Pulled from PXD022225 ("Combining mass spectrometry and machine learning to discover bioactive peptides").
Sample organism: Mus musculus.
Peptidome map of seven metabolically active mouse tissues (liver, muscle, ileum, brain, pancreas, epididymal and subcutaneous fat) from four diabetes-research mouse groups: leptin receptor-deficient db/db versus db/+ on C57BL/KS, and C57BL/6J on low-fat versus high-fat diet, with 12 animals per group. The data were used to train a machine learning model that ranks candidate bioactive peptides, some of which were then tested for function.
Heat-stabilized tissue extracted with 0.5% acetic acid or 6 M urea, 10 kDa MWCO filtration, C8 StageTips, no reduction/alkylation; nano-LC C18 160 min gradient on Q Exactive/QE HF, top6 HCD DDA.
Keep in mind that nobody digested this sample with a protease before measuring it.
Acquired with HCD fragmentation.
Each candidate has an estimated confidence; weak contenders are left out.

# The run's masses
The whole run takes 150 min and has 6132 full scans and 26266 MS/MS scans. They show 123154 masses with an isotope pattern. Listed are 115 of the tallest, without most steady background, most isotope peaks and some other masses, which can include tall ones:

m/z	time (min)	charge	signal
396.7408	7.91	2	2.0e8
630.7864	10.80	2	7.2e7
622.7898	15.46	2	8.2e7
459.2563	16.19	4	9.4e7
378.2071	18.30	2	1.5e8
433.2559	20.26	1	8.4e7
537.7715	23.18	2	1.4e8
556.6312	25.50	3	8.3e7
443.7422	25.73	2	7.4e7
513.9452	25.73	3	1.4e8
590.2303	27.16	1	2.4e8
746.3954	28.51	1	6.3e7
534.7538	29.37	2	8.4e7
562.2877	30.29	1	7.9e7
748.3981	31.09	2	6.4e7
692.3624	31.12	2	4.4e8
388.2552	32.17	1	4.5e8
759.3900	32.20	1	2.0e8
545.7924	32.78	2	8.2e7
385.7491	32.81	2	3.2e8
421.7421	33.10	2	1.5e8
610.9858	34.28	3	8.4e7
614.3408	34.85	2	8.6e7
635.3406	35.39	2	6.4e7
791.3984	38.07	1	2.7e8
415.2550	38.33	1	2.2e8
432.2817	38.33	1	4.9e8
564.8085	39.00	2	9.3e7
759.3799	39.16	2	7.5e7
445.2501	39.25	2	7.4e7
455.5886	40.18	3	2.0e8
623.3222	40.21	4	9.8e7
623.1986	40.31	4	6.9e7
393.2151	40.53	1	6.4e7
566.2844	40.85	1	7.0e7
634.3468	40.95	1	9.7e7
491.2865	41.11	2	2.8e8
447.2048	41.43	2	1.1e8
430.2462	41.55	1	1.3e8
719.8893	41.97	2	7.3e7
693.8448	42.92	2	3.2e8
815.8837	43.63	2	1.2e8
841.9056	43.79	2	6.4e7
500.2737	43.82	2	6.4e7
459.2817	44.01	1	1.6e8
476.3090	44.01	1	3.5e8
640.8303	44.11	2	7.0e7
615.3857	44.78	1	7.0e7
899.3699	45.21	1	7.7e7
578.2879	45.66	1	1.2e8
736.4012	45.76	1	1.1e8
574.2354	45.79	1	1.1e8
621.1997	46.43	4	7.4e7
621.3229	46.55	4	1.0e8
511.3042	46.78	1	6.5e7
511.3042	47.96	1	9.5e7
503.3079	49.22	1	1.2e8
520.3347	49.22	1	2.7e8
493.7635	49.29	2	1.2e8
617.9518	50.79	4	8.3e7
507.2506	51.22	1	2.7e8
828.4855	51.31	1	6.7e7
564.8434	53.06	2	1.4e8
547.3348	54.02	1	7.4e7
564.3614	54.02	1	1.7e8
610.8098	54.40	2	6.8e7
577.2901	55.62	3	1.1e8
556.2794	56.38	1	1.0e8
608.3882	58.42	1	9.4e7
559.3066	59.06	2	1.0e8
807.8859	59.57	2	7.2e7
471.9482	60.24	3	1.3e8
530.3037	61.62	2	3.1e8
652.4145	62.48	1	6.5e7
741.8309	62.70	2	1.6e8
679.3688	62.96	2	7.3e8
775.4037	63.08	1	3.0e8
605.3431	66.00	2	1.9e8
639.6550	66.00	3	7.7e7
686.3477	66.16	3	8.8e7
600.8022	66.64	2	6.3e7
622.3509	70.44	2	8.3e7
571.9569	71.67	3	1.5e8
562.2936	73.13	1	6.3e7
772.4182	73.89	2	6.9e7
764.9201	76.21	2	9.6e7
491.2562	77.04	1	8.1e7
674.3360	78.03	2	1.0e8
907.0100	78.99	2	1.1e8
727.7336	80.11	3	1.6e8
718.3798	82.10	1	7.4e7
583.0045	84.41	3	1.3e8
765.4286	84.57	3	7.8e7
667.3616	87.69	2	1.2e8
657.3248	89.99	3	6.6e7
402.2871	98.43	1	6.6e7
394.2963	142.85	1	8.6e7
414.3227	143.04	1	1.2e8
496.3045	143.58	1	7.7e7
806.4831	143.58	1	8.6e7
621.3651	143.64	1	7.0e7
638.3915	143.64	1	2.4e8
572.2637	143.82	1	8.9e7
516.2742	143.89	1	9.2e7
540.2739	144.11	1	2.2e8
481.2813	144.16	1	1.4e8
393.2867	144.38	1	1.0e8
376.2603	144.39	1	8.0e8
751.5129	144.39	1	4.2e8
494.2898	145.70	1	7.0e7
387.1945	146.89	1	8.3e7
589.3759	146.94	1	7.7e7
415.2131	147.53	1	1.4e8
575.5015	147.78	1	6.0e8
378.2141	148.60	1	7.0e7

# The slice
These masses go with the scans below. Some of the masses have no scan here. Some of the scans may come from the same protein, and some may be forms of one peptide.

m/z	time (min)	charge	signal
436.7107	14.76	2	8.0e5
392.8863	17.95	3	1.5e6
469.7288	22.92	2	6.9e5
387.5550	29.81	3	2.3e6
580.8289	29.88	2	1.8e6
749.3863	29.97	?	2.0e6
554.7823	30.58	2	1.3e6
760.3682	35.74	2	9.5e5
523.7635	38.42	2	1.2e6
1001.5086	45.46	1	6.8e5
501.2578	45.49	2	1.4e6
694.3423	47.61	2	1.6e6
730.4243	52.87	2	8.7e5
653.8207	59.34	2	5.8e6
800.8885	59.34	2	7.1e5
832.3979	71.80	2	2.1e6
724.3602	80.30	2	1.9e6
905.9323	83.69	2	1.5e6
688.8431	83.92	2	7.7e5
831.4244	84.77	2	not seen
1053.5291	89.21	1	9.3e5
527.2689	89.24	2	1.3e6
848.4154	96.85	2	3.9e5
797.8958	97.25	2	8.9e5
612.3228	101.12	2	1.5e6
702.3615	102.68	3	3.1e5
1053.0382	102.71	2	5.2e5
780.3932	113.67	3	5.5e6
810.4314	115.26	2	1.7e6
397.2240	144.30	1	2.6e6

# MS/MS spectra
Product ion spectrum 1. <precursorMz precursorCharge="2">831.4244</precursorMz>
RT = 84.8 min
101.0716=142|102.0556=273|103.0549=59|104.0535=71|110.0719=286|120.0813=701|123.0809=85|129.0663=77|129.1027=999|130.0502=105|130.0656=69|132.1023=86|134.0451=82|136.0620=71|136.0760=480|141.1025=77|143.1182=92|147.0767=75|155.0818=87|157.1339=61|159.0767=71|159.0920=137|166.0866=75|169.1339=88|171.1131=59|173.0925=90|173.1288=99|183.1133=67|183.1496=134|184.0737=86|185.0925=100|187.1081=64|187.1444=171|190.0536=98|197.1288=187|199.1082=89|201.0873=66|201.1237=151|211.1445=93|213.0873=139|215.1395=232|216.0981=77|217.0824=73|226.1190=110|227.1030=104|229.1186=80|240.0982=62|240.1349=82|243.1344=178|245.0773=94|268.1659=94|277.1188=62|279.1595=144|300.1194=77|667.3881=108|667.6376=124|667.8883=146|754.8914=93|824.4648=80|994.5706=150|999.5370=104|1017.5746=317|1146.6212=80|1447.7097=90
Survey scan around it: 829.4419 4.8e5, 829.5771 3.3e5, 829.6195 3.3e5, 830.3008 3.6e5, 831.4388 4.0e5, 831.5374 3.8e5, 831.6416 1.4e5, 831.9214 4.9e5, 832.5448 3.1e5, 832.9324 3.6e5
Ranking:
* ITADDEPLGRVSFEL: very likely, 90%
Peak annotations: imm. E at 102.0556, imm. F at 120.0813, y1 at 132.1023, a2 at 187.1444, b2-H2O at 197.1288, b2 at 215.1395, y2-H2O at 243.1344, b3-H2O at 268.1659, y9 at 1017.5746, y10 at 1146.6212, y13 at 1447.7097

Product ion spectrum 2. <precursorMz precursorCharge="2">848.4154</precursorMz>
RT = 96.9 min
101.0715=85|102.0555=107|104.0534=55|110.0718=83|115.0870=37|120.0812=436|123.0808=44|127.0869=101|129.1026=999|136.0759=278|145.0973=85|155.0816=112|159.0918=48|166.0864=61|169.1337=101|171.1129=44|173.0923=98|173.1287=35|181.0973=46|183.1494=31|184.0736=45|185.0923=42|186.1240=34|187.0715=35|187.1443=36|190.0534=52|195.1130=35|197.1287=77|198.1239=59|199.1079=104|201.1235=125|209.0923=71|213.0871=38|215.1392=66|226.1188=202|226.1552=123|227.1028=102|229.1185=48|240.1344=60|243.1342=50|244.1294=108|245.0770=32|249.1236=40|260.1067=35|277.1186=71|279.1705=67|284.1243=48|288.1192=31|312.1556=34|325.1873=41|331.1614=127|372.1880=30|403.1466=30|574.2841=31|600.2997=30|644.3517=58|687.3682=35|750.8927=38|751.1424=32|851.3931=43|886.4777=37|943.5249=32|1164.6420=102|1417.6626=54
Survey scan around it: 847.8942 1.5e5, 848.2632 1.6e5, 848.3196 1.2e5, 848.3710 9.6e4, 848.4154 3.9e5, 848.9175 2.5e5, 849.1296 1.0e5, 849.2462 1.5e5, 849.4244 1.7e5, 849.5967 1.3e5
Ranking:
* TADDEPLGRVSFELF: very likely, 90%
Peak annotations: imm. E at 102.0555, imm. F at 120.0812, a2 at 145.0973, b2-H2O at 155.0816, y1 at 166.0864, b2 at 173.0923, y2 at 279.1705, b3 at 288.1192, b4 at 403.1466, y10 at 1164.6420, b13 at 1417.6626

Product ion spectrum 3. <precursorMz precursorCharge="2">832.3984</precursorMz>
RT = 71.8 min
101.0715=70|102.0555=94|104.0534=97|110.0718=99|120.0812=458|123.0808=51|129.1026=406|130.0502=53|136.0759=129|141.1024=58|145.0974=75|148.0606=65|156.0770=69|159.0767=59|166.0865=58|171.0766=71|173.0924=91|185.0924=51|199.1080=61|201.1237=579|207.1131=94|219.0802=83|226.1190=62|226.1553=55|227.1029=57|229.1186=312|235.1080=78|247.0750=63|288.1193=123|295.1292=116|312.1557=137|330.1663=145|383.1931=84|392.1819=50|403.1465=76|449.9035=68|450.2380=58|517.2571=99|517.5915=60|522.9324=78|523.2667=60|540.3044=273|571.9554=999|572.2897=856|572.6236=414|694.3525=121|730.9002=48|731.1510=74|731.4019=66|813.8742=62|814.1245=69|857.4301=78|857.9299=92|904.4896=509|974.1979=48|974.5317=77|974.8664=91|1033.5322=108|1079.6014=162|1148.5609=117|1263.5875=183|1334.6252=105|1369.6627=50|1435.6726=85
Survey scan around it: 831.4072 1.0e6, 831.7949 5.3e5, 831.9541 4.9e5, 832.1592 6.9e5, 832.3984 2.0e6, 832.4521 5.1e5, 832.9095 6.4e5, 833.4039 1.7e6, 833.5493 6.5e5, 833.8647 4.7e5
Ranking:
* DITADDEPLGRVSFE: near certain, 99%
Peak annotations: imm. E at 102.0555, imm. F at 120.0812, y1-H2O at 130.0502, y1 at 148.0606, a2 at 201.1237, b2 at 229.1186, int. TAD at 288.1193, y2 at 295.1292, b3-H2O at 312.1557, b3 at 330.1663, b4-H2O at 383.1931, int. TADD at 403.1465, y6 at 694.3525, y8 at 904.4896, y9 at 1033.5322, y10 at 1148.5609, y11 at 1263.5875, y12 at 1334.6252, b13 at 1369.6627, y13 at 1435.6726

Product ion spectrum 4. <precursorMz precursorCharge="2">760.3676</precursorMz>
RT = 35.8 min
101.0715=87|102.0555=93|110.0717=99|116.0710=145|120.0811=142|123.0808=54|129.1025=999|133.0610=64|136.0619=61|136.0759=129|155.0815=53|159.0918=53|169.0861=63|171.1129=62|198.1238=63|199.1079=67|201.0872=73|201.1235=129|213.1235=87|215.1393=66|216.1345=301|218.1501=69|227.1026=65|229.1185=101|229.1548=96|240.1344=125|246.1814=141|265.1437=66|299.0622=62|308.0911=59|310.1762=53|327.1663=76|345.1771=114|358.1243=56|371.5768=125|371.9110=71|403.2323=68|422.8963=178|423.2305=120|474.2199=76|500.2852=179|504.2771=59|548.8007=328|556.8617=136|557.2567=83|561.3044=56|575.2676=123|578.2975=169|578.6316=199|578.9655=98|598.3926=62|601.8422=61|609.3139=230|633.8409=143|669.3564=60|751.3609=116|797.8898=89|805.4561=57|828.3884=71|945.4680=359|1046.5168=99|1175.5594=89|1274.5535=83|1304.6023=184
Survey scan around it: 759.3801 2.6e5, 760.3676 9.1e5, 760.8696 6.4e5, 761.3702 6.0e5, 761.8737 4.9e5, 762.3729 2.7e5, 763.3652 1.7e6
Ranking:
* SKEETPGTEWEKV: near certain, 99%
Peak annotations: imm. E at 102.0555, imm. W at 159.0918, b2-H2O at 198.1238, b2-NH3 at 199.1079, b2 at 216.1345, y2-NH3 at 229.1548, y2 at 246.1814, b3-H2O at 327.1663, b3 at 345.1771, b4 at 474.2199, b5-H2O at 557.2567, y4 at 561.3044, b5 at 575.2676, p-H2O(2+) at 751.3609, y8 at 945.4680, y9 at 1046.5168, y10 at 1175.5594, b11 at 1274.5535, y11 at 1304.6023

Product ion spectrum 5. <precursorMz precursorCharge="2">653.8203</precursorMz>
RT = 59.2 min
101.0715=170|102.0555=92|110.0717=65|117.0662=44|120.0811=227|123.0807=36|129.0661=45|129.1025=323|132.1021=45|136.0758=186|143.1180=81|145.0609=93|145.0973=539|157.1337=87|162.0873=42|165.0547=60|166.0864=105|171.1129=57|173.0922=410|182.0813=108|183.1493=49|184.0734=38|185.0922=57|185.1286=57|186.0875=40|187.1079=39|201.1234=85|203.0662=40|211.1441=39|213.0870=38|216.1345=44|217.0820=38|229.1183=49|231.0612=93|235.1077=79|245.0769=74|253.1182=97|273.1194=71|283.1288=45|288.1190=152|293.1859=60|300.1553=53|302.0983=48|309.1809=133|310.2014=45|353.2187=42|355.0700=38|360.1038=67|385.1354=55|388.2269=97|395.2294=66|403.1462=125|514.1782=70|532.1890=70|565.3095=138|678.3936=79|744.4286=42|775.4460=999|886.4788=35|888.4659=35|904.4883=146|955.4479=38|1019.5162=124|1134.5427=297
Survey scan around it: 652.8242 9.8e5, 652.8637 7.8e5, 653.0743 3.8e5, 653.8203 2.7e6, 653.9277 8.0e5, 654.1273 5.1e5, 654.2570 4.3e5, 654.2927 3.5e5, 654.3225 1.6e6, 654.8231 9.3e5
Relative to scan 2, the neutral mass is about 389.19 Da lighter. Recurring here: that scan's b2, b3, b4 and y1. Moved by the same mass: that scan's y10 to 775.4460 (y7 here).
Ranking:
* TADDEPLGRVSF: near certain, 99%
Peak annotations: imm. E at 102.0555, imm. F at 120.0811, int. LG-CO at 143.1180, a2 at 145.0973, y1 at 166.0864, int. LG at 171.1129, b2 at 173.0922, int. PL-CO at 183.1493, int. VS at 187.1079, int. DD-CO at 203.0662, int. PL at 211.1441, int. DE-CO at 217.0820, int. DD at 231.0612, y2-H2O at 235.1077, int. DE at 245.0769, y2 at 253.1182, b3 at 288.1190, int. ADD at 302.0983, int. DDE at 360.1038, b4-H2O at 385.1354, y7(2+) at 388.2269, b4 at 403.1462, b5-H2O at 514.1782, b5 at 532.1890, y5 at 565.3095, y6 at 678.3936, y7 at 775.4460, y8-H2O at 886.4788, y8 at 904.4883, b9 at 955.4479, y9 at 1019.5162, y10 at 1134.5427

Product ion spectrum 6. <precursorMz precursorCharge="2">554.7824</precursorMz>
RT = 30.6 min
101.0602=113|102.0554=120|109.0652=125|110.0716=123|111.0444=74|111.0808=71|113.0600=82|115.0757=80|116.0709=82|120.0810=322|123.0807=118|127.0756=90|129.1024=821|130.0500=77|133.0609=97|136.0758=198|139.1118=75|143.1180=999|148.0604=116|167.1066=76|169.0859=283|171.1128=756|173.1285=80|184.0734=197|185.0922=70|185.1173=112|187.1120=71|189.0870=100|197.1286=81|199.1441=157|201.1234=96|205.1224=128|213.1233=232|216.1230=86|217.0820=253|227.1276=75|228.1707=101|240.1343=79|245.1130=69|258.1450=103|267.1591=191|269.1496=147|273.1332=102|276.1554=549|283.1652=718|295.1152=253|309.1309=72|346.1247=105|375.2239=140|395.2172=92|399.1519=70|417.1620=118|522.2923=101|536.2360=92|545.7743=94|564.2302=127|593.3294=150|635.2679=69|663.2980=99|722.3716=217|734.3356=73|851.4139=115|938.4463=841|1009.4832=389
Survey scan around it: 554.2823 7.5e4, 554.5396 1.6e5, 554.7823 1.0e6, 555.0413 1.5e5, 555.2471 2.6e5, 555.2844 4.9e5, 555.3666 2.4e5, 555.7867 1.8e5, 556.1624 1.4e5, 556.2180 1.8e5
Ranking:
* VASEEAFVKE: near certain, 99%
Peak annotations: imm. E at 102.0554, imm. F at 120.0810, y1-H2O at 130.0500, a2 at 143.1180, y1 at 148.0604, b2 at 171.1128, int. SE-CO at 189.0870, int. SE at 217.0820, int. VK at 228.1707, b3-H2O at 240.1343, b3 at 258.1450, y2 at 276.1554, int. SEE at 346.1247, y3 at 375.2239, int. ASEE at 417.1620, y4 at 522.2923, p-H2O(2+) at 545.7743, y5 at 593.3294, y6 at 722.3716, b7 at 734.3356, y7 at 851.4139, y8 at 938.4463, y9 at 1009.4832

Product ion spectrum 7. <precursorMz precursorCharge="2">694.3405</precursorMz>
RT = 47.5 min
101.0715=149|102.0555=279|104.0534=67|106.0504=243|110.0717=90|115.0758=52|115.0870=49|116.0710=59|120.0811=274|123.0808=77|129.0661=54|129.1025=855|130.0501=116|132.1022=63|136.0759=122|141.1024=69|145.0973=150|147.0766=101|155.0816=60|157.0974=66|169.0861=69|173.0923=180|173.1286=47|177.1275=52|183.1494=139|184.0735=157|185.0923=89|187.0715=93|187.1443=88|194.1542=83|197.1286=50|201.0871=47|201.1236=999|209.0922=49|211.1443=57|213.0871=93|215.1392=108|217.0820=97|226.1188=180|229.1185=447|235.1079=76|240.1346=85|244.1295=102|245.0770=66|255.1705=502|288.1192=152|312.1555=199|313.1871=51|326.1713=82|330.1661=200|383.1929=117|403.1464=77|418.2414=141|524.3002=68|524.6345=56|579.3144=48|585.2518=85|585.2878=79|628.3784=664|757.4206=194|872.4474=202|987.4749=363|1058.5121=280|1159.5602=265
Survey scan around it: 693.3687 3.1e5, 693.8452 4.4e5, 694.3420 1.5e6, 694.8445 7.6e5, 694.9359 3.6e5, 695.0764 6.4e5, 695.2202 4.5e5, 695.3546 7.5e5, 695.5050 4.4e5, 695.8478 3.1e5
Compared with scan 3, this peptide measures about 276.12 Da lighter. Shared peaks include that scan's b2 and b3. Moved by the same mass: scan 3's y6 to 418.2414 (y4 here), y8 to 628.3784 (y6 here), y9 to 757.4206 (y7 here), y10 to 872.4474 (y8 here), y11 to 987.4749 (y9 here).
Ranking:
* DITADDEPLGRVS: near certain, 99%
Peak annotations: imm. E at 102.0555, y1 at 106.0504, int. TA-CO at 145.0973, int. TA-H2O at 155.0816, int. TA at 173.0923, int. PL-CO at 183.1494, int. AD at 187.0715, int. IT-CO at 187.1443, int. IT-H2O at 197.1286, a2 at 201.1236, int. PL at 211.1443, int. IT at 215.1392, int. DE-CO at 217.0820, b2 at 229.1185, int. DE at 245.0770, int. TAD at 288.1192, b3-H2O at 312.1555, b3 at 330.1661, b4-H2O at 383.1929, int. TADD at 403.1464, y4 at 418.2414, y6 at 628.3784, y7 at 757.4206, y8 at 872.4474, y9 at 987.4749, y10 at 1058.5121, y11 at 1159.5602

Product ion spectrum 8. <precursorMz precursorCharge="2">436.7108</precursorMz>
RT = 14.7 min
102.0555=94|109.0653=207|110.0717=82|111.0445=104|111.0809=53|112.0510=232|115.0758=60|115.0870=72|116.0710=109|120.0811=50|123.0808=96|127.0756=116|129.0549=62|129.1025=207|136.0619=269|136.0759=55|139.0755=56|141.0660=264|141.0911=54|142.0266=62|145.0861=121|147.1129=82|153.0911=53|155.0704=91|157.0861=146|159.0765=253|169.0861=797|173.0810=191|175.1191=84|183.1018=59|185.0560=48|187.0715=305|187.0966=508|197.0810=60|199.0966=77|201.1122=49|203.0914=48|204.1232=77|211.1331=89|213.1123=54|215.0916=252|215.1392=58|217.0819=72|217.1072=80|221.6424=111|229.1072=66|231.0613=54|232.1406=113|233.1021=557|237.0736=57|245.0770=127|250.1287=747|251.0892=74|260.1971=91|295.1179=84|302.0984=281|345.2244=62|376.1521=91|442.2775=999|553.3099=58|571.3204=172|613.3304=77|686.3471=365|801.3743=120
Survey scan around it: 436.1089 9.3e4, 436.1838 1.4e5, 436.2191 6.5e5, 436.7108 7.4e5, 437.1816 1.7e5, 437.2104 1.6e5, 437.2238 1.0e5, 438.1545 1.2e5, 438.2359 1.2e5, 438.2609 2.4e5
Ranking:
* ADDEPLGR: near certain, 99%
Peak annotations: imm. E at 102.0555, a2 at 159.0765, y1 at 175.1191, b2 at 187.0715, y4(2+) at 221.6424, y2 at 232.1406, b3 at 302.0984, y3 at 345.2244, y4 at 442.2775, y5-H2O at 553.3099, y5 at 571.3204, y6 at 686.3471, y7 at 801.3743

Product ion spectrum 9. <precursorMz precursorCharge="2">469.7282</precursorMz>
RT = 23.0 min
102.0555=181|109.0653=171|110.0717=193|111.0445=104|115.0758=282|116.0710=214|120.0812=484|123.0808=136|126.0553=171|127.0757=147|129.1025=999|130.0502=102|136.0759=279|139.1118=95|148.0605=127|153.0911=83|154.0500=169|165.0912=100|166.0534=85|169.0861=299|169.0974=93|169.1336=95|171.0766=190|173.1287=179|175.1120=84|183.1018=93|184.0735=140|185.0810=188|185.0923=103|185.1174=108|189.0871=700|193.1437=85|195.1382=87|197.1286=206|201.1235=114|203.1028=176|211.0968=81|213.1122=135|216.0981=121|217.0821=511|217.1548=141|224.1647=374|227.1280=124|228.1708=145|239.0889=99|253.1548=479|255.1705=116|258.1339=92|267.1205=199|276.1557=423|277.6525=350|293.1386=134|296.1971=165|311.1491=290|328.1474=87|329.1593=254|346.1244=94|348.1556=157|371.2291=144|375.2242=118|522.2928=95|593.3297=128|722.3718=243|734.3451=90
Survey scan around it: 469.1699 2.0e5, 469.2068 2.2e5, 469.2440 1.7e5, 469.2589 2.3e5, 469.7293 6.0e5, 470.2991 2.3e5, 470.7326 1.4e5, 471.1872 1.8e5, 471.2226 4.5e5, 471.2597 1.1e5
Relative to scan 6, the neutral mass is about 170.11 Da lighter. Shared peaks include scan 6's y1, y2, y3, y4, y5 and y6.
Ranking:
* SEEAFVKE: near certain, 98%
Peak annotations: imm. E at 102.0555, imm. F at 120.0812, y1-H2O at 130.0502, y1 at 148.0605, a2 at 189.0871, b2 at 217.0821, y2 at 276.1557, b3 at 346.1244, int. EAF at 348.1556, y3 at 375.2242, y4 at 522.2928, y5 at 593.3297, y6 at 722.3718

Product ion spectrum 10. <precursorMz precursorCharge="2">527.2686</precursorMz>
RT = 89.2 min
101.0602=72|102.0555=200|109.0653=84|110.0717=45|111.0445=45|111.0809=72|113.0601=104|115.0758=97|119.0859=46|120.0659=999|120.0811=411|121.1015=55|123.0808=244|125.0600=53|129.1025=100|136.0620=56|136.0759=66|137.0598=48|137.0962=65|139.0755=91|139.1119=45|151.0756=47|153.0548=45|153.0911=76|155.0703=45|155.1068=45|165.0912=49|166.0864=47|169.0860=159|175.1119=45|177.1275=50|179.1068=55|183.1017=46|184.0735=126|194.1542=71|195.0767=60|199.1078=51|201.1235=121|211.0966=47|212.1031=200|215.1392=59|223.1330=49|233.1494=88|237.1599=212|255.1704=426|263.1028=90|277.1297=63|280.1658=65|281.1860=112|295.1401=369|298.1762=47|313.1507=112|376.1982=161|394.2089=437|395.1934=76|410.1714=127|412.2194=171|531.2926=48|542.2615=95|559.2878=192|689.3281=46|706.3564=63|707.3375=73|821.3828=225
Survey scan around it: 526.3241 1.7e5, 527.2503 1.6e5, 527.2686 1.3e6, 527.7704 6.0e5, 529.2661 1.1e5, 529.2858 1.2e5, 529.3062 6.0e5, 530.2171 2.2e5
Ranking:
* NPTVFFDIT: near certain, 99%
Peak annotations: y1-H2O at 102.0555, y1 at 120.0659, imm. F at 120.0811, b2-NH3 at 195.0767, int. PT at 199.1078, int. TV at 201.1235, b2 at 212.1031, y2-H2O at 215.1392, y2 at 233.1494, int. FD at 263.1028, int. PTV-H2O at 280.1658, b3-H2O at 295.1401, int. PTV at 298.1762, b3 at 313.1507, b4-H2O at 394.2089, b4-NH3 at 395.1934, int. FFD at 410.1714, b4 at 412.2194, a5 at 531.2926, b5-NH3 at 542.2615, b5 at 559.2878, b6-NH3 at 689.3281, b6 at 706.3564, int. PTVFFD at 707.3375, b7 at 821.3828

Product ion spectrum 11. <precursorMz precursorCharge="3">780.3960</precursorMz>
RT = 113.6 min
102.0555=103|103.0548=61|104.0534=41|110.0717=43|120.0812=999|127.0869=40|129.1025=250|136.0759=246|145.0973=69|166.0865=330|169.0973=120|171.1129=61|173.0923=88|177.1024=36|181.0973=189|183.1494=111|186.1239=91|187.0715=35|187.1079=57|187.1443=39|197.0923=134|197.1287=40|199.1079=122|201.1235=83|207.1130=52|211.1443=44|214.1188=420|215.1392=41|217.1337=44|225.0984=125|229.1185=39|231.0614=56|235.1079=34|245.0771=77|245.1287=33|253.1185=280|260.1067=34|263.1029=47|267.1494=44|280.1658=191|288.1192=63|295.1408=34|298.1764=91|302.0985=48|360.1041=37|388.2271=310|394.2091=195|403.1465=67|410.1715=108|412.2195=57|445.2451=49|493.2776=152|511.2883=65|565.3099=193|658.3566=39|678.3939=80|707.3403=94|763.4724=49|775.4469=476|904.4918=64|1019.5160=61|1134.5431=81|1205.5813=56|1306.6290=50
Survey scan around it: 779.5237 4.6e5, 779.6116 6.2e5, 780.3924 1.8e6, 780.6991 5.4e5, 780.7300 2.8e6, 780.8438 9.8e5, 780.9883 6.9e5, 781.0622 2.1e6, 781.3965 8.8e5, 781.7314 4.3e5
Against scan 5, this peptide measures about 1032.54 Da heavier. Recurring here: scan 5's y2, y5, y6, y7, y7(2+), y8, y9 and y10.
Ranking:
* VNPTVFFDITADDEPLGRVSF: near certain, 99%
Peak annotations: imm. E at 102.0555, imm. F at 120.0812, int. TA-CO at 145.0973, y1 at 166.0865, int. VS-H2O at 169.0973, int. LG at 171.1129, int. TA at 173.0923, int. PT-H2O at 181.0973, int. PL-CO at 183.1494, a2 at 186.1239, int. AD at 187.0715, int. VS at 187.1079, int. IT-CO at 187.1443, b2-NH3 at 197.0923, int. IT-H2O at 197.1287, int. PT at 199.1079, int. TV at 201.1235, int. PL at 211.1443, b2 at 214.1188, int. IT at 215.1392, int. DI at 229.1185, int. DD at 231.0614, y2-H2O at 235.1079, int. DE at 245.0771, y2 at 253.1185, int. FD at 263.1029, int. PTV-H2O at 280.1658, int. TAD at 288.1192, int. PTV at 298.1764, int. ADD at 302.0985, int. DDE at 360.1041, y7(2+) at 388.2271, b4-H2O at 394.2091, int. TADD at 403.1465, int. FFD at 410.1715, b4 at 412.2195, int. PTVF at 445.2451, b5-H2O at 493.2776, b5 at 511.2883, y5 at 565.3099, b6 at 658.3566, y6 at 678.3939, int. PTVFFD at 707.3403, y7 at 775.4469, y8 at 904.4918, y9 at 1019.5160, y10 at 1134.5431, y11 at 1205.5813, y12 at 1306.6290

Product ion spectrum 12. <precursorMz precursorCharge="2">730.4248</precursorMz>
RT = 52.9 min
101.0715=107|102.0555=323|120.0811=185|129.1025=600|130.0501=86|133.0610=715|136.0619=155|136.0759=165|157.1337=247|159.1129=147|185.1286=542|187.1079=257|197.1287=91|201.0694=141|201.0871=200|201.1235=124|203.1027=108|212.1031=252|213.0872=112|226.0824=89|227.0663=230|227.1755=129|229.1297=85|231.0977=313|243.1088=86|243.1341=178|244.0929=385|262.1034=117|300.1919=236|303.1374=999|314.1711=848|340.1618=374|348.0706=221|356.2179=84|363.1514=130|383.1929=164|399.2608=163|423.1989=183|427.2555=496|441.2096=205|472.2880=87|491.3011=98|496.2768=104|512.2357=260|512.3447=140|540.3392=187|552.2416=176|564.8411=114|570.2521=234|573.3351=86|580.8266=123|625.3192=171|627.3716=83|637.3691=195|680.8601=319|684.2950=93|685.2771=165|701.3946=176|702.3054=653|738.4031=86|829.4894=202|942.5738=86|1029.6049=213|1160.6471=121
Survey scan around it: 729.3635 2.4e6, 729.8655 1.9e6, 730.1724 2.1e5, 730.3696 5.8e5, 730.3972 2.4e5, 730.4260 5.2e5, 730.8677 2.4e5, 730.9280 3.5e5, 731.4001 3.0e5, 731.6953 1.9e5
Ranking:
* SVLMSLKQTPLSR: very likely, 90%
Peak annotations: imm. Q at 101.0715, a2 at 159.1129, b2 at 187.1079, b3 at 300.1919, y4 at 472.2880, y5 at 573.3351, y10(2+) at 580.8266, y11(2+) at 637.3691, y6 at 701.3946, y7 at 829.4894, y8 at 942.5738, y9 at 1029.6049, y10 at 1160.6471

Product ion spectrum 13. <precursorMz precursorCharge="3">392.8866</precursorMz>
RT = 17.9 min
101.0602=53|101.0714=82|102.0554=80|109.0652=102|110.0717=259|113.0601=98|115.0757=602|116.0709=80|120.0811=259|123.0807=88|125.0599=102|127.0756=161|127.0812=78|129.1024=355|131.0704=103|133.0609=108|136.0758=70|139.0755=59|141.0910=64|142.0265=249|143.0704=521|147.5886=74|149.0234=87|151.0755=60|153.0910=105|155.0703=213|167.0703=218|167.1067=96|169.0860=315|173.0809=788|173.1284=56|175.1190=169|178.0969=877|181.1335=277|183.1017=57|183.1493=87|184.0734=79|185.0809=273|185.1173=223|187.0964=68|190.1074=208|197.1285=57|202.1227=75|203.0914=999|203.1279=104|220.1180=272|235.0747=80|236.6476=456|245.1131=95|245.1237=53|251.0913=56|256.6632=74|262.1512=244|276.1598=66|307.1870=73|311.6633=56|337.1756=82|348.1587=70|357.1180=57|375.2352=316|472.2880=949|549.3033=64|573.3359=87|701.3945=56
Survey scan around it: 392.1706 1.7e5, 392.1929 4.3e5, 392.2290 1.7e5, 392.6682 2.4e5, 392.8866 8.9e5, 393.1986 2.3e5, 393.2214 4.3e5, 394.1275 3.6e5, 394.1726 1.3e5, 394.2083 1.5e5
Against scan 12, the neutral mass is about 283.20 Da lighter. Shared peaks include scan 12's y4, y5 and y6.
Ranking:
* M(+15.99)SLKQTPLSR: near certain, 99%
Peak annotations: imm. Q at 101.0714, y1 at 175.1190, b2 at 235.0747, y4(2+) at 236.6476, y2-NH3 at 245.1237, y2 at 262.1512, b3 at 348.1587, y3 at 375.2352, y4 at 472.2880, y5 at 573.3359, y6 at 701.3945

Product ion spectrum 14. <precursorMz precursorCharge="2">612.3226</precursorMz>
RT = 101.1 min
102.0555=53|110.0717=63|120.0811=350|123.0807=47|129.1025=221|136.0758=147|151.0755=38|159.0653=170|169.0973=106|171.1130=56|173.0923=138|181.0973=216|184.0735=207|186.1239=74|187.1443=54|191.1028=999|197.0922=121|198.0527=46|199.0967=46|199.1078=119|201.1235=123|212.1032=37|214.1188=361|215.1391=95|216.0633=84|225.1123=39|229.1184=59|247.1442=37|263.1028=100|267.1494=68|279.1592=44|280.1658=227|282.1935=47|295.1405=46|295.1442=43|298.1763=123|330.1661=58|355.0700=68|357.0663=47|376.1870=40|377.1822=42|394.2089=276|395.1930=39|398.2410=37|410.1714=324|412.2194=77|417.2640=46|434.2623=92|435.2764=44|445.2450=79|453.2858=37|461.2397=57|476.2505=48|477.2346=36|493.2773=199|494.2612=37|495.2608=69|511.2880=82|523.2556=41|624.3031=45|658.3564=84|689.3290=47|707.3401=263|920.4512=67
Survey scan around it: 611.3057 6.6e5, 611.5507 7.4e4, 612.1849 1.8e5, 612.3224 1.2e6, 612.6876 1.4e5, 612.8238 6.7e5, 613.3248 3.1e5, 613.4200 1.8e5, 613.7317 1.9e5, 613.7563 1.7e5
Relative to scan 11, the neutral mass is about 1115.54 Da lighter. Shared peaks include scan 11's b2, b4, b5 and b6.
Ranking:
* VNPTVFFDITA: near certain, 99%
Peak annotations: imm. F at 120.0811, int. PT-CO at 171.1130, y2-H2O at 173.0923, int. PT-H2O at 181.0973, a2 at 186.1239, int. IT-CO at 187.1443, y2 at 191.1028, b2-NH3 at 197.0922, int. PT at 199.1078, int. TV at 201.1235, int. NP at 212.1032, b2 at 214.1188, int. IT at 215.1391, int. DI at 229.1184, int. VF at 247.1442, int. FD at 263.1028, int. FF-CO at 267.1494, int. PTV-H2O at 280.1658, int. FF at 295.1442, int. PTV at 298.1763, int. DIT at 330.1661, int. FDI at 376.1870, b4-H2O at 394.2089, b4-NH3 at 395.1930, int. FFD at 410.1714, b4 at 412.2194, int. PTVF at 445.2450, int. FDIT at 477.2346, b5-H2O at 493.2773, b5-NH3 at 494.2612, int. TVFF at 495.2608, b5 at 511.2880, int. FFDI at 523.2556, b6 at 658.3564, int. PTVFFD at 707.3401, b8 at 920.4512

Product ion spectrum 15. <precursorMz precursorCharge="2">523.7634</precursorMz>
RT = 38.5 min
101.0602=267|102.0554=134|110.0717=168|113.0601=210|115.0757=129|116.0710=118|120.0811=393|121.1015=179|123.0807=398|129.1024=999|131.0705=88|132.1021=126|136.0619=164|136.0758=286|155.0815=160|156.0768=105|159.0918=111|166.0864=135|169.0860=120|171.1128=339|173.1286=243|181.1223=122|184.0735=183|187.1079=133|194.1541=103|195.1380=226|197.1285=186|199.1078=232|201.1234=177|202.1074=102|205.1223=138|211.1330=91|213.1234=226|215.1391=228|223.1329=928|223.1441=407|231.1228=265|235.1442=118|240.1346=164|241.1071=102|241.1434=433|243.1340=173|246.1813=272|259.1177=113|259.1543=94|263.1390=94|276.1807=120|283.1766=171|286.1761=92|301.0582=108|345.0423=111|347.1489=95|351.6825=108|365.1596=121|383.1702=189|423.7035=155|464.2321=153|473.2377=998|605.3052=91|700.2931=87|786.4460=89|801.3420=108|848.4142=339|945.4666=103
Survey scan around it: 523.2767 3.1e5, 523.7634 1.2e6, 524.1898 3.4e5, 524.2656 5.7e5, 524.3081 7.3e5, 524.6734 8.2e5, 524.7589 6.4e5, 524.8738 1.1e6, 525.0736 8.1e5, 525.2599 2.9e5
Compared with scan 4, the neutral mass is about 473.21 Da lighter. Shared peaks include that scan's y2 and y8. Moved by the same mass: that scan's b11 to 801.3420 (b7 here).
Ranking:
* TPGTEWEKV: very likely, 90%
Peak annotations: imm. E at 102.0554, imm. W at 159.0918, a2 at 171.1128, b2 at 199.1078, y2 at 246.1813, y8-H2O(2+) at 464.2321, y8(2+) at 473.2377, b7 at 801.3420, y7 at 848.4142, y8 at 945.4666

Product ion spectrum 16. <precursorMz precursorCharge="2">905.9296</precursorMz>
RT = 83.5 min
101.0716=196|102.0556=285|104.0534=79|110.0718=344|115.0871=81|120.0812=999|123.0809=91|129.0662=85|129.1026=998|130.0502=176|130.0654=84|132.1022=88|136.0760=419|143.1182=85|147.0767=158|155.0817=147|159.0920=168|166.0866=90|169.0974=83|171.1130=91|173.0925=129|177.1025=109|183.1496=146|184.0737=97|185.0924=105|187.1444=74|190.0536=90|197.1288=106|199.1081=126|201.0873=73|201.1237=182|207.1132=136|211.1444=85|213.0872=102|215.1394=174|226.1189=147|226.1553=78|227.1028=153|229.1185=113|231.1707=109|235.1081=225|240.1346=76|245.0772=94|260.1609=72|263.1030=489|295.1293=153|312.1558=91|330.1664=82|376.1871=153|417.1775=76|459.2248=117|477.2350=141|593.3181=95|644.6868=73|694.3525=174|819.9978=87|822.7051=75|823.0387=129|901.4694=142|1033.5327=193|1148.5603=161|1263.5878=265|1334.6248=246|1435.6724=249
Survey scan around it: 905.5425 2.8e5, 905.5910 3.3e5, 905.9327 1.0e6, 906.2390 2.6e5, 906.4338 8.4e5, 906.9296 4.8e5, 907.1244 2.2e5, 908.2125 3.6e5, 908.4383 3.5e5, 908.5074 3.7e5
Against scan 3, the neutral mass is about 147.06 Da heavier. The peaks in common include that scan's y2, y6, y9, y10, y11, y12 and y13. Shifted by that mass: scan 3's b2 to 376.1871 (b3 here), b3 to 477.2350 (b4 here).
Ranking:
* FDITADDEPLGRVSFE: near certain, 99%
Peak annotations: imm. E at 102.0556, imm. F at 120.0812, y1-H2O at 130.0502, a2 at 235.1081, b2 at 263.1030, y2 at 295.1293, int. DIT-H2O at 312.1558, int. DIT at 330.1664, b3 at 376.1871, b4-H2O at 459.2248, b4 at 477.2350, y6 at 694.3525, y9 at 1033.5327, y10 at 1148.5603, y11 at 1263.5878, y12 at 1334.6248, y13 at 1435.6724

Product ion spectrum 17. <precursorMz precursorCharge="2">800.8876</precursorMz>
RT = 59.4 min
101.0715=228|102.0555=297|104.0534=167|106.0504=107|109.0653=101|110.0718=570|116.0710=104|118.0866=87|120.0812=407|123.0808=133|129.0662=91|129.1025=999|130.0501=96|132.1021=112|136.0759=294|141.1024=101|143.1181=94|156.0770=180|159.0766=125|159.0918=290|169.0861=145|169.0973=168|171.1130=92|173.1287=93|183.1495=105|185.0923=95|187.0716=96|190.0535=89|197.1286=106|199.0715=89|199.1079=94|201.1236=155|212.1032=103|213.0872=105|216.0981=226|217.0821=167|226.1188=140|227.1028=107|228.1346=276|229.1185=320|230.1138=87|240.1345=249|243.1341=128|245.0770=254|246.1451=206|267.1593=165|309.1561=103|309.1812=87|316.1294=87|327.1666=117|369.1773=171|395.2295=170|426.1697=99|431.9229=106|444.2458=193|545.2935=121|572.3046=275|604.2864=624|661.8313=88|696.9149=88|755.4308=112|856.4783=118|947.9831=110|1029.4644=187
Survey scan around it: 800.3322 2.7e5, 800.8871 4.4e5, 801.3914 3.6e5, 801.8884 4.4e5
Ranking:
* AGIENDPGFGAPAASQV: very likely, 90%
Peak annotations: a2 at 101.0715, imm. E at 102.0555, y1 at 118.0866, imm. F at 120.0812, b2 at 129.0662, y2-H2O at 228.1346, y2-NH3 at 229.1185, y2 at 246.1451, y6 at 572.3046, b11 at 1029.4644

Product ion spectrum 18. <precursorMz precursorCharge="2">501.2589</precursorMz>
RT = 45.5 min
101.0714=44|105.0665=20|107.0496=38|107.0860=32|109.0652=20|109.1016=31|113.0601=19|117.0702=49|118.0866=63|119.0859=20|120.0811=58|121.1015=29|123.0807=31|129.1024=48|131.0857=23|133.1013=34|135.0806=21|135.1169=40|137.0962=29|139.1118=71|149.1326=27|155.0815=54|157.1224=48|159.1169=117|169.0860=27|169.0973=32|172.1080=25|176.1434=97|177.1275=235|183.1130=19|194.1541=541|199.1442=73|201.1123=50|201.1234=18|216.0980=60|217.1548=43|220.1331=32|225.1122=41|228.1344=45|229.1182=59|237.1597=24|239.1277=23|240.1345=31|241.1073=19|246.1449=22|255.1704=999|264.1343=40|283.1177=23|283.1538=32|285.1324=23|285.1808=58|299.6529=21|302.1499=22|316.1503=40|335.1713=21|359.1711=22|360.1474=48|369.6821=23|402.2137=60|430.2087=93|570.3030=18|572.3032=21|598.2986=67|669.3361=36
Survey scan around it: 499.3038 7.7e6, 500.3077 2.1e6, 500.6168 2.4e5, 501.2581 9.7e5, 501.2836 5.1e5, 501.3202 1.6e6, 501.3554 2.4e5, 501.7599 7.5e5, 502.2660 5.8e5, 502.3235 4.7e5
Compared with scan 17, the neutral mass is about 599.26 Da lighter. Shared peaks include scan 17's y1, y2 and y6. Shifted by that mass: scan 17's b11 to 430.2087 (b5 here).
Ranking:
* PGFGAPAASQV: very likely, 90%
Peak annotations: imm. Q at 101.0714, y1 at 118.0866, imm. F at 120.0811, b2 at 155.0815, y2-H2O at 228.1344, y2-NH3 at 229.1182, y2 at 246.1449, b3 at 302.1499, y3-NH3 at 316.1503, b4 at 359.1711, a5 at 402.2137, b5 at 430.2087, a7 at 570.3030, y6 at 572.3032, b7 at 598.2986, b8 at 669.3361

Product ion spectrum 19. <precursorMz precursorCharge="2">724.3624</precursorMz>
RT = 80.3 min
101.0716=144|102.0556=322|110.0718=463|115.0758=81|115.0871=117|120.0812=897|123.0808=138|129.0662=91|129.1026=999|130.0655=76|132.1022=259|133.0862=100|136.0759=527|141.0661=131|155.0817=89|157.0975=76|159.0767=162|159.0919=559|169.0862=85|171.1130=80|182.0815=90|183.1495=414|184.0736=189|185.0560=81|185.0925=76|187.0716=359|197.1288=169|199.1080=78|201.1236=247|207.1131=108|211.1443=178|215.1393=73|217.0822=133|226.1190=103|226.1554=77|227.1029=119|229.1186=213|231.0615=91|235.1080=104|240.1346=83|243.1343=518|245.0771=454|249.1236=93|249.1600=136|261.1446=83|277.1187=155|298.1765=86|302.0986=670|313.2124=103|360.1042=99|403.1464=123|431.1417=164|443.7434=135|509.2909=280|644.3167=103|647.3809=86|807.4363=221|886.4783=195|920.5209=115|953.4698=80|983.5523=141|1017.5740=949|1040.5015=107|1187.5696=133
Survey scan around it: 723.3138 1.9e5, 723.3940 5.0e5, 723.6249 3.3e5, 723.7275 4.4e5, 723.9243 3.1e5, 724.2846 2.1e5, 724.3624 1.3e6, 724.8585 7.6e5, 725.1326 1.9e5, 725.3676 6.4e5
Relative to scan 8, this peptide measures about 575.30 Da heavier. Shared peaks include that scan's b2 and b3. Moved by the same mass, divided by the ion's charge: scan 8's y2 to 807.4363 (y7 here), y3 to 920.5209 (y8 here), y4 to 1017.5740 (y9 here), y4(2+) to 509.2909 (y9(2+) here).
Ranking:
* ADDEPLGRVSFEL: near certain, 99%
Peak annotations: imm. E at 102.0556, imm. F at 120.0812, y1 at 132.1022, a2 at 159.0767, b2 at 187.0716, y2-H2O at 243.1343, y2 at 261.1446, b3 at 302.0986, int. DDE at 360.1042, a4 at 403.1464, b4 at 431.1417, y9(2+) at 509.2909, y7 at 807.4363, y8 at 920.5209, b9 at 953.4698, y9 at 1017.5740, b10 at 1040.5015, b11 at 1187.5696

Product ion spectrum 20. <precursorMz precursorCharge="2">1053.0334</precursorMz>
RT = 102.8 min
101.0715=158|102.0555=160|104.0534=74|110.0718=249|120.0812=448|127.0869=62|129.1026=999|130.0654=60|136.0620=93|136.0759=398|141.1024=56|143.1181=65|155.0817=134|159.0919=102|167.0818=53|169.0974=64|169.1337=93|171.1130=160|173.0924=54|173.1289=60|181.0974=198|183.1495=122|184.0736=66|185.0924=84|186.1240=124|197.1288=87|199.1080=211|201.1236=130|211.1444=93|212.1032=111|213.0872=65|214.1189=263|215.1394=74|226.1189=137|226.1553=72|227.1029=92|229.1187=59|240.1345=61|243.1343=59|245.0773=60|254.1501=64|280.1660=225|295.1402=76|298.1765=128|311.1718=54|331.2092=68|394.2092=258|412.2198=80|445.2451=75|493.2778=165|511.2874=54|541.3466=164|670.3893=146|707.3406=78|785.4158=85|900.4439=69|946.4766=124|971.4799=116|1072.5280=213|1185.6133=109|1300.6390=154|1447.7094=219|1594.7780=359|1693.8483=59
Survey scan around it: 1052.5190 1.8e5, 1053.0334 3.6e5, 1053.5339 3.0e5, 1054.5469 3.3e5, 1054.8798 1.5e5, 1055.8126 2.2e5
Relative to scan 11, the neutral mass is about 234.11 Da lighter. The peaks in common include scan 11's b2, b4 and b5. Moved by the same mass: scan 11's y7 to 541.3466 (y5 here), y8 to 670.3893 (y6 here), y9 to 785.4158 (y7 here), y10 to 900.4439 (y8 here), y11 to 971.4799 (y9 here).
Ranking:
* VNPTVFFDITADDEPLGRV: near certain, 99%
Peak annotations: imm. E at 102.0555, imm. F at 120.0812, a2 at 186.1240, b2 at 214.1189, int. PTV-H2O at 280.1660, int. PTV at 298.1765, b3 at 311.1718, y3 at 331.2092, b4-H2O at 394.2092, b4 at 412.2198, int. PTVF at 445.2451, b5-H2O at 493.2778, b5 at 511.2874, y5 at 541.3466, y6 at 670.3893, int. PTVFFD at 707.3406, y7 at 785.4158, y8 at 900.4439, y17(2+) at 946.4766, y9 at 971.4799, y10 at 1072.5280, y11 at 1185.6133, y12 at 1300.6390, y13 at 1447.7094, y14 at 1594.7780, y15 at 1693.8483

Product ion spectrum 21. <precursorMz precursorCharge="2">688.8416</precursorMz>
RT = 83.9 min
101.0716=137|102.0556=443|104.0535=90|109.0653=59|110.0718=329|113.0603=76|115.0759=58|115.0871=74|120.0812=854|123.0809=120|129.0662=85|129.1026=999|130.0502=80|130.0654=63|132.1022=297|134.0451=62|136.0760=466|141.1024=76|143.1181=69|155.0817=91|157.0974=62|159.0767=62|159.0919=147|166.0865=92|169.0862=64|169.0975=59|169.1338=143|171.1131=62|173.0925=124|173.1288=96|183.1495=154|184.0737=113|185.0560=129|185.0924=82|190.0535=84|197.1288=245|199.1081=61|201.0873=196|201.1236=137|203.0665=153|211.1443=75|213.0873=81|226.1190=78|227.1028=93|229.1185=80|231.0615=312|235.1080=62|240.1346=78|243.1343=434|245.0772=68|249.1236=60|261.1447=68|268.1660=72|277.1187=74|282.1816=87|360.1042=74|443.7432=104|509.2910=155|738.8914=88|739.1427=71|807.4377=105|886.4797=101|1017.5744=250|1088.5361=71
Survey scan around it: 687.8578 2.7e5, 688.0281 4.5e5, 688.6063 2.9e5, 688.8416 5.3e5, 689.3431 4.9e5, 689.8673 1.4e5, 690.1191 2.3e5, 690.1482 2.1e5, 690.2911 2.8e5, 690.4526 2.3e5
Against scan 19, this peptide measures about 71.04 Da lighter. The peaks in common include that scan's y1, y2, y7, y9 and y9(2+). Moved by the same mass: that scan's b3 to 231.0615 (b2 here), b4 to 360.1042 (b3 here).
Ranking:
* DDEPLGRVSFEL: very likely, 90%
Peak annotations: imm. E at 102.0556, imm. F at 120.0812, y1 at 132.1022, a2 at 203.0665, b2 at 231.0615, y2-H2O at 243.1343, y2 at 261.1447, int. PLG at 268.1660, b3 at 360.1042, y9(2+) at 509.2910, y7 at 807.4377, y9 at 1017.5744

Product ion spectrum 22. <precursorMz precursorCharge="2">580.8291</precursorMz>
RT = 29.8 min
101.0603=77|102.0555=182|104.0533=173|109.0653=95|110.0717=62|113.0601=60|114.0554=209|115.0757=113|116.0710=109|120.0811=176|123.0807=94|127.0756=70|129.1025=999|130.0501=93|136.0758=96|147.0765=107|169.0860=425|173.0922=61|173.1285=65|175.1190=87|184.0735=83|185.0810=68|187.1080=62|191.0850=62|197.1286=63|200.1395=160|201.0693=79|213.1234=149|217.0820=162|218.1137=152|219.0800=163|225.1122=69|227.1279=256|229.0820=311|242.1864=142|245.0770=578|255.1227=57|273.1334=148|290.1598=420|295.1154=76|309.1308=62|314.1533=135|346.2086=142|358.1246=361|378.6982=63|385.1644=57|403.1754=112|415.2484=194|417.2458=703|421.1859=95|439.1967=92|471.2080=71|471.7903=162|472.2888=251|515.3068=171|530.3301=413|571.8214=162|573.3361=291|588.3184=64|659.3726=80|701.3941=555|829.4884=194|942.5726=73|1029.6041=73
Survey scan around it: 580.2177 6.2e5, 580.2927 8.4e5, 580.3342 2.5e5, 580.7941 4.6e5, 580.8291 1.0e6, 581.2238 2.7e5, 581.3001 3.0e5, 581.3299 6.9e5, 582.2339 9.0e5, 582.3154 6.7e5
Against scan 13, the neutral mass is about 15.99 Da lighter. Shared peaks include that scan's y1, y4, y5 and y6. Moved by the same mass: scan 13's b2 to 219.0800.
Ranking:
* MSLKQTPLSR: near certain, 99%
Peak annotations: imm. M at 104.0533, y1 at 175.1190, a2 at 191.0850, b2-H2O at 201.0693, b2 at 219.0800, b3-H2O at 314.1533, y7(2+) at 415.2484, y8(2+) at 471.7903, y4 at 472.2888, y9(2+) at 515.3068, p-H2O(2+) at 571.8214, y5 at 573.3361, b5 at 588.3184, y6 at 701.3941, y7 at 829.4884, y8 at 942.5726, y9 at 1029.6041

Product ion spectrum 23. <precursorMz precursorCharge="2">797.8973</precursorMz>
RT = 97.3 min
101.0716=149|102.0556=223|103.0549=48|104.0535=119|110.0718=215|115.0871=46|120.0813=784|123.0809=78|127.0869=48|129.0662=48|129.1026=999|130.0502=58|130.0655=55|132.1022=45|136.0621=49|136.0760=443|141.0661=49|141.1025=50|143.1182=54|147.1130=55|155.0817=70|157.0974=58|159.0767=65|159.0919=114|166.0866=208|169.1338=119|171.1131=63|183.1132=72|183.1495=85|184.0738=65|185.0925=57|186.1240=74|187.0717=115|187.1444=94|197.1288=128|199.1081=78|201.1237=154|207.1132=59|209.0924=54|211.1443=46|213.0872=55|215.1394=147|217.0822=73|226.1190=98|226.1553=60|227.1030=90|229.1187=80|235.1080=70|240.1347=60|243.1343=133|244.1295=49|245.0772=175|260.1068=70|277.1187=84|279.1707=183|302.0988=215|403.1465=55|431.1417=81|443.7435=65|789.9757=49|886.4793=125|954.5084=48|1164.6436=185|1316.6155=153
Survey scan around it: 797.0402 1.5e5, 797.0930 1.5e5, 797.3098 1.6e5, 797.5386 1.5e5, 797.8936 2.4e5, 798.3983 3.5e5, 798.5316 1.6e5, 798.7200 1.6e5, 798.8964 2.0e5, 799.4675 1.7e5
Compared with scan 2, the neutral mass is about 101.04 Da lighter. The peaks in common include scan 2's y1, y2 and y10. Moved by the same mass: that scan's b13 to 1316.6155 (b12 here).
Ranking:
* ADDEPLGRVSFELF: very likely, 90%
Peak annotations: imm. E at 102.0556, imm. F at 120.0813, a2 at 159.0767, y1 at 166.0866, b2 at 187.0717, y2 at 279.1707, b3 at 302.0988, a4 at 403.1465, b4 at 431.1417, y8 at 954.5084, y10 at 1164.6436, b12 at 1316.6155

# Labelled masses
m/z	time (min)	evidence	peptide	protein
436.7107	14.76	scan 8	ADDEPLGR	Ppia
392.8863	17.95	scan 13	M(+15.99)SLKQTPLSR	Cltb
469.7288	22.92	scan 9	SEEAFVKE	Cltb
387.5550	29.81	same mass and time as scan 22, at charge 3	MSLKQTPLSR	Cltb
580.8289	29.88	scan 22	MSLKQTPLSR	Cltb
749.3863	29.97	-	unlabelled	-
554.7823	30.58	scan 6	VASEEAFVKE	Cltb
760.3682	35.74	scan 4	SKEETPGTEWEKV	Cltb
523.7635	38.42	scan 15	TPGTEWEKV	Cltb
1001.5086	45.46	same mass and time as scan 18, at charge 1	PGFGAPAASQV	Cltb
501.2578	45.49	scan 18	PGFGAPAASQV	Cltb
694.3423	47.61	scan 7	DITADDEPLGRVS	Ppia
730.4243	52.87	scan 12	SVLMSLKQTPLSR	Cltb
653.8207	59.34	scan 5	TADDEPLGRVSF	Ppia
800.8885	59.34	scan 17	AGIENDPGFGAPAASQV	Cltb
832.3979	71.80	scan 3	DITADDEPLGRVSFE	Ppia
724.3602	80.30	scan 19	ADDEPLGRVSFEL	Ppia
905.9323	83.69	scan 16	FDITADDEPLGRVSFE	Ppia
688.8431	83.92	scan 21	DDEPLGRVSFEL	Ppia
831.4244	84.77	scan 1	ITADDEPLGRVSFEL	Ppia
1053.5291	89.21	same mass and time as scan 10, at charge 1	NPTVFFDIT	Ppia
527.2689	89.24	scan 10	NPTVFFDIT	Ppia
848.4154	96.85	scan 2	TADDEPLGRVSFELF	Ppia
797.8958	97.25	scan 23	ADDEPLGRVSFELF	Ppia
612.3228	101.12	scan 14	VNPTVFFDITA	Ppia
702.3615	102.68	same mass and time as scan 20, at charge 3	VNPTVFFDITADDEPLGRV	Ppia
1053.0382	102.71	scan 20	VNPTVFFDITADDEPLGRV	Ppia
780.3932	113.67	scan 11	VNPTVFFDITADDEPLGRVSF	Ppia
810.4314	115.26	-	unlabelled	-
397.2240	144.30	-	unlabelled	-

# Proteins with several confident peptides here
- Scans 1, 2, 3, 5, 7, 8, 10, 11, 14, 16, 19, 20, 21 and 23: 14 peptides of Peptidyl-prolyl cis-trans isomerase A (Ppia, P17742). These scans cover residues 2-25 of its 164 residues.
- Scans 4, 6, 9, 12, 13, 15, 17, 18 and 22: 8 peptides of Clathrin light chain B (Cltb, Q6IRU5). These scans cover residues 36-52, 173-195 and 217-229 of its 229 residues.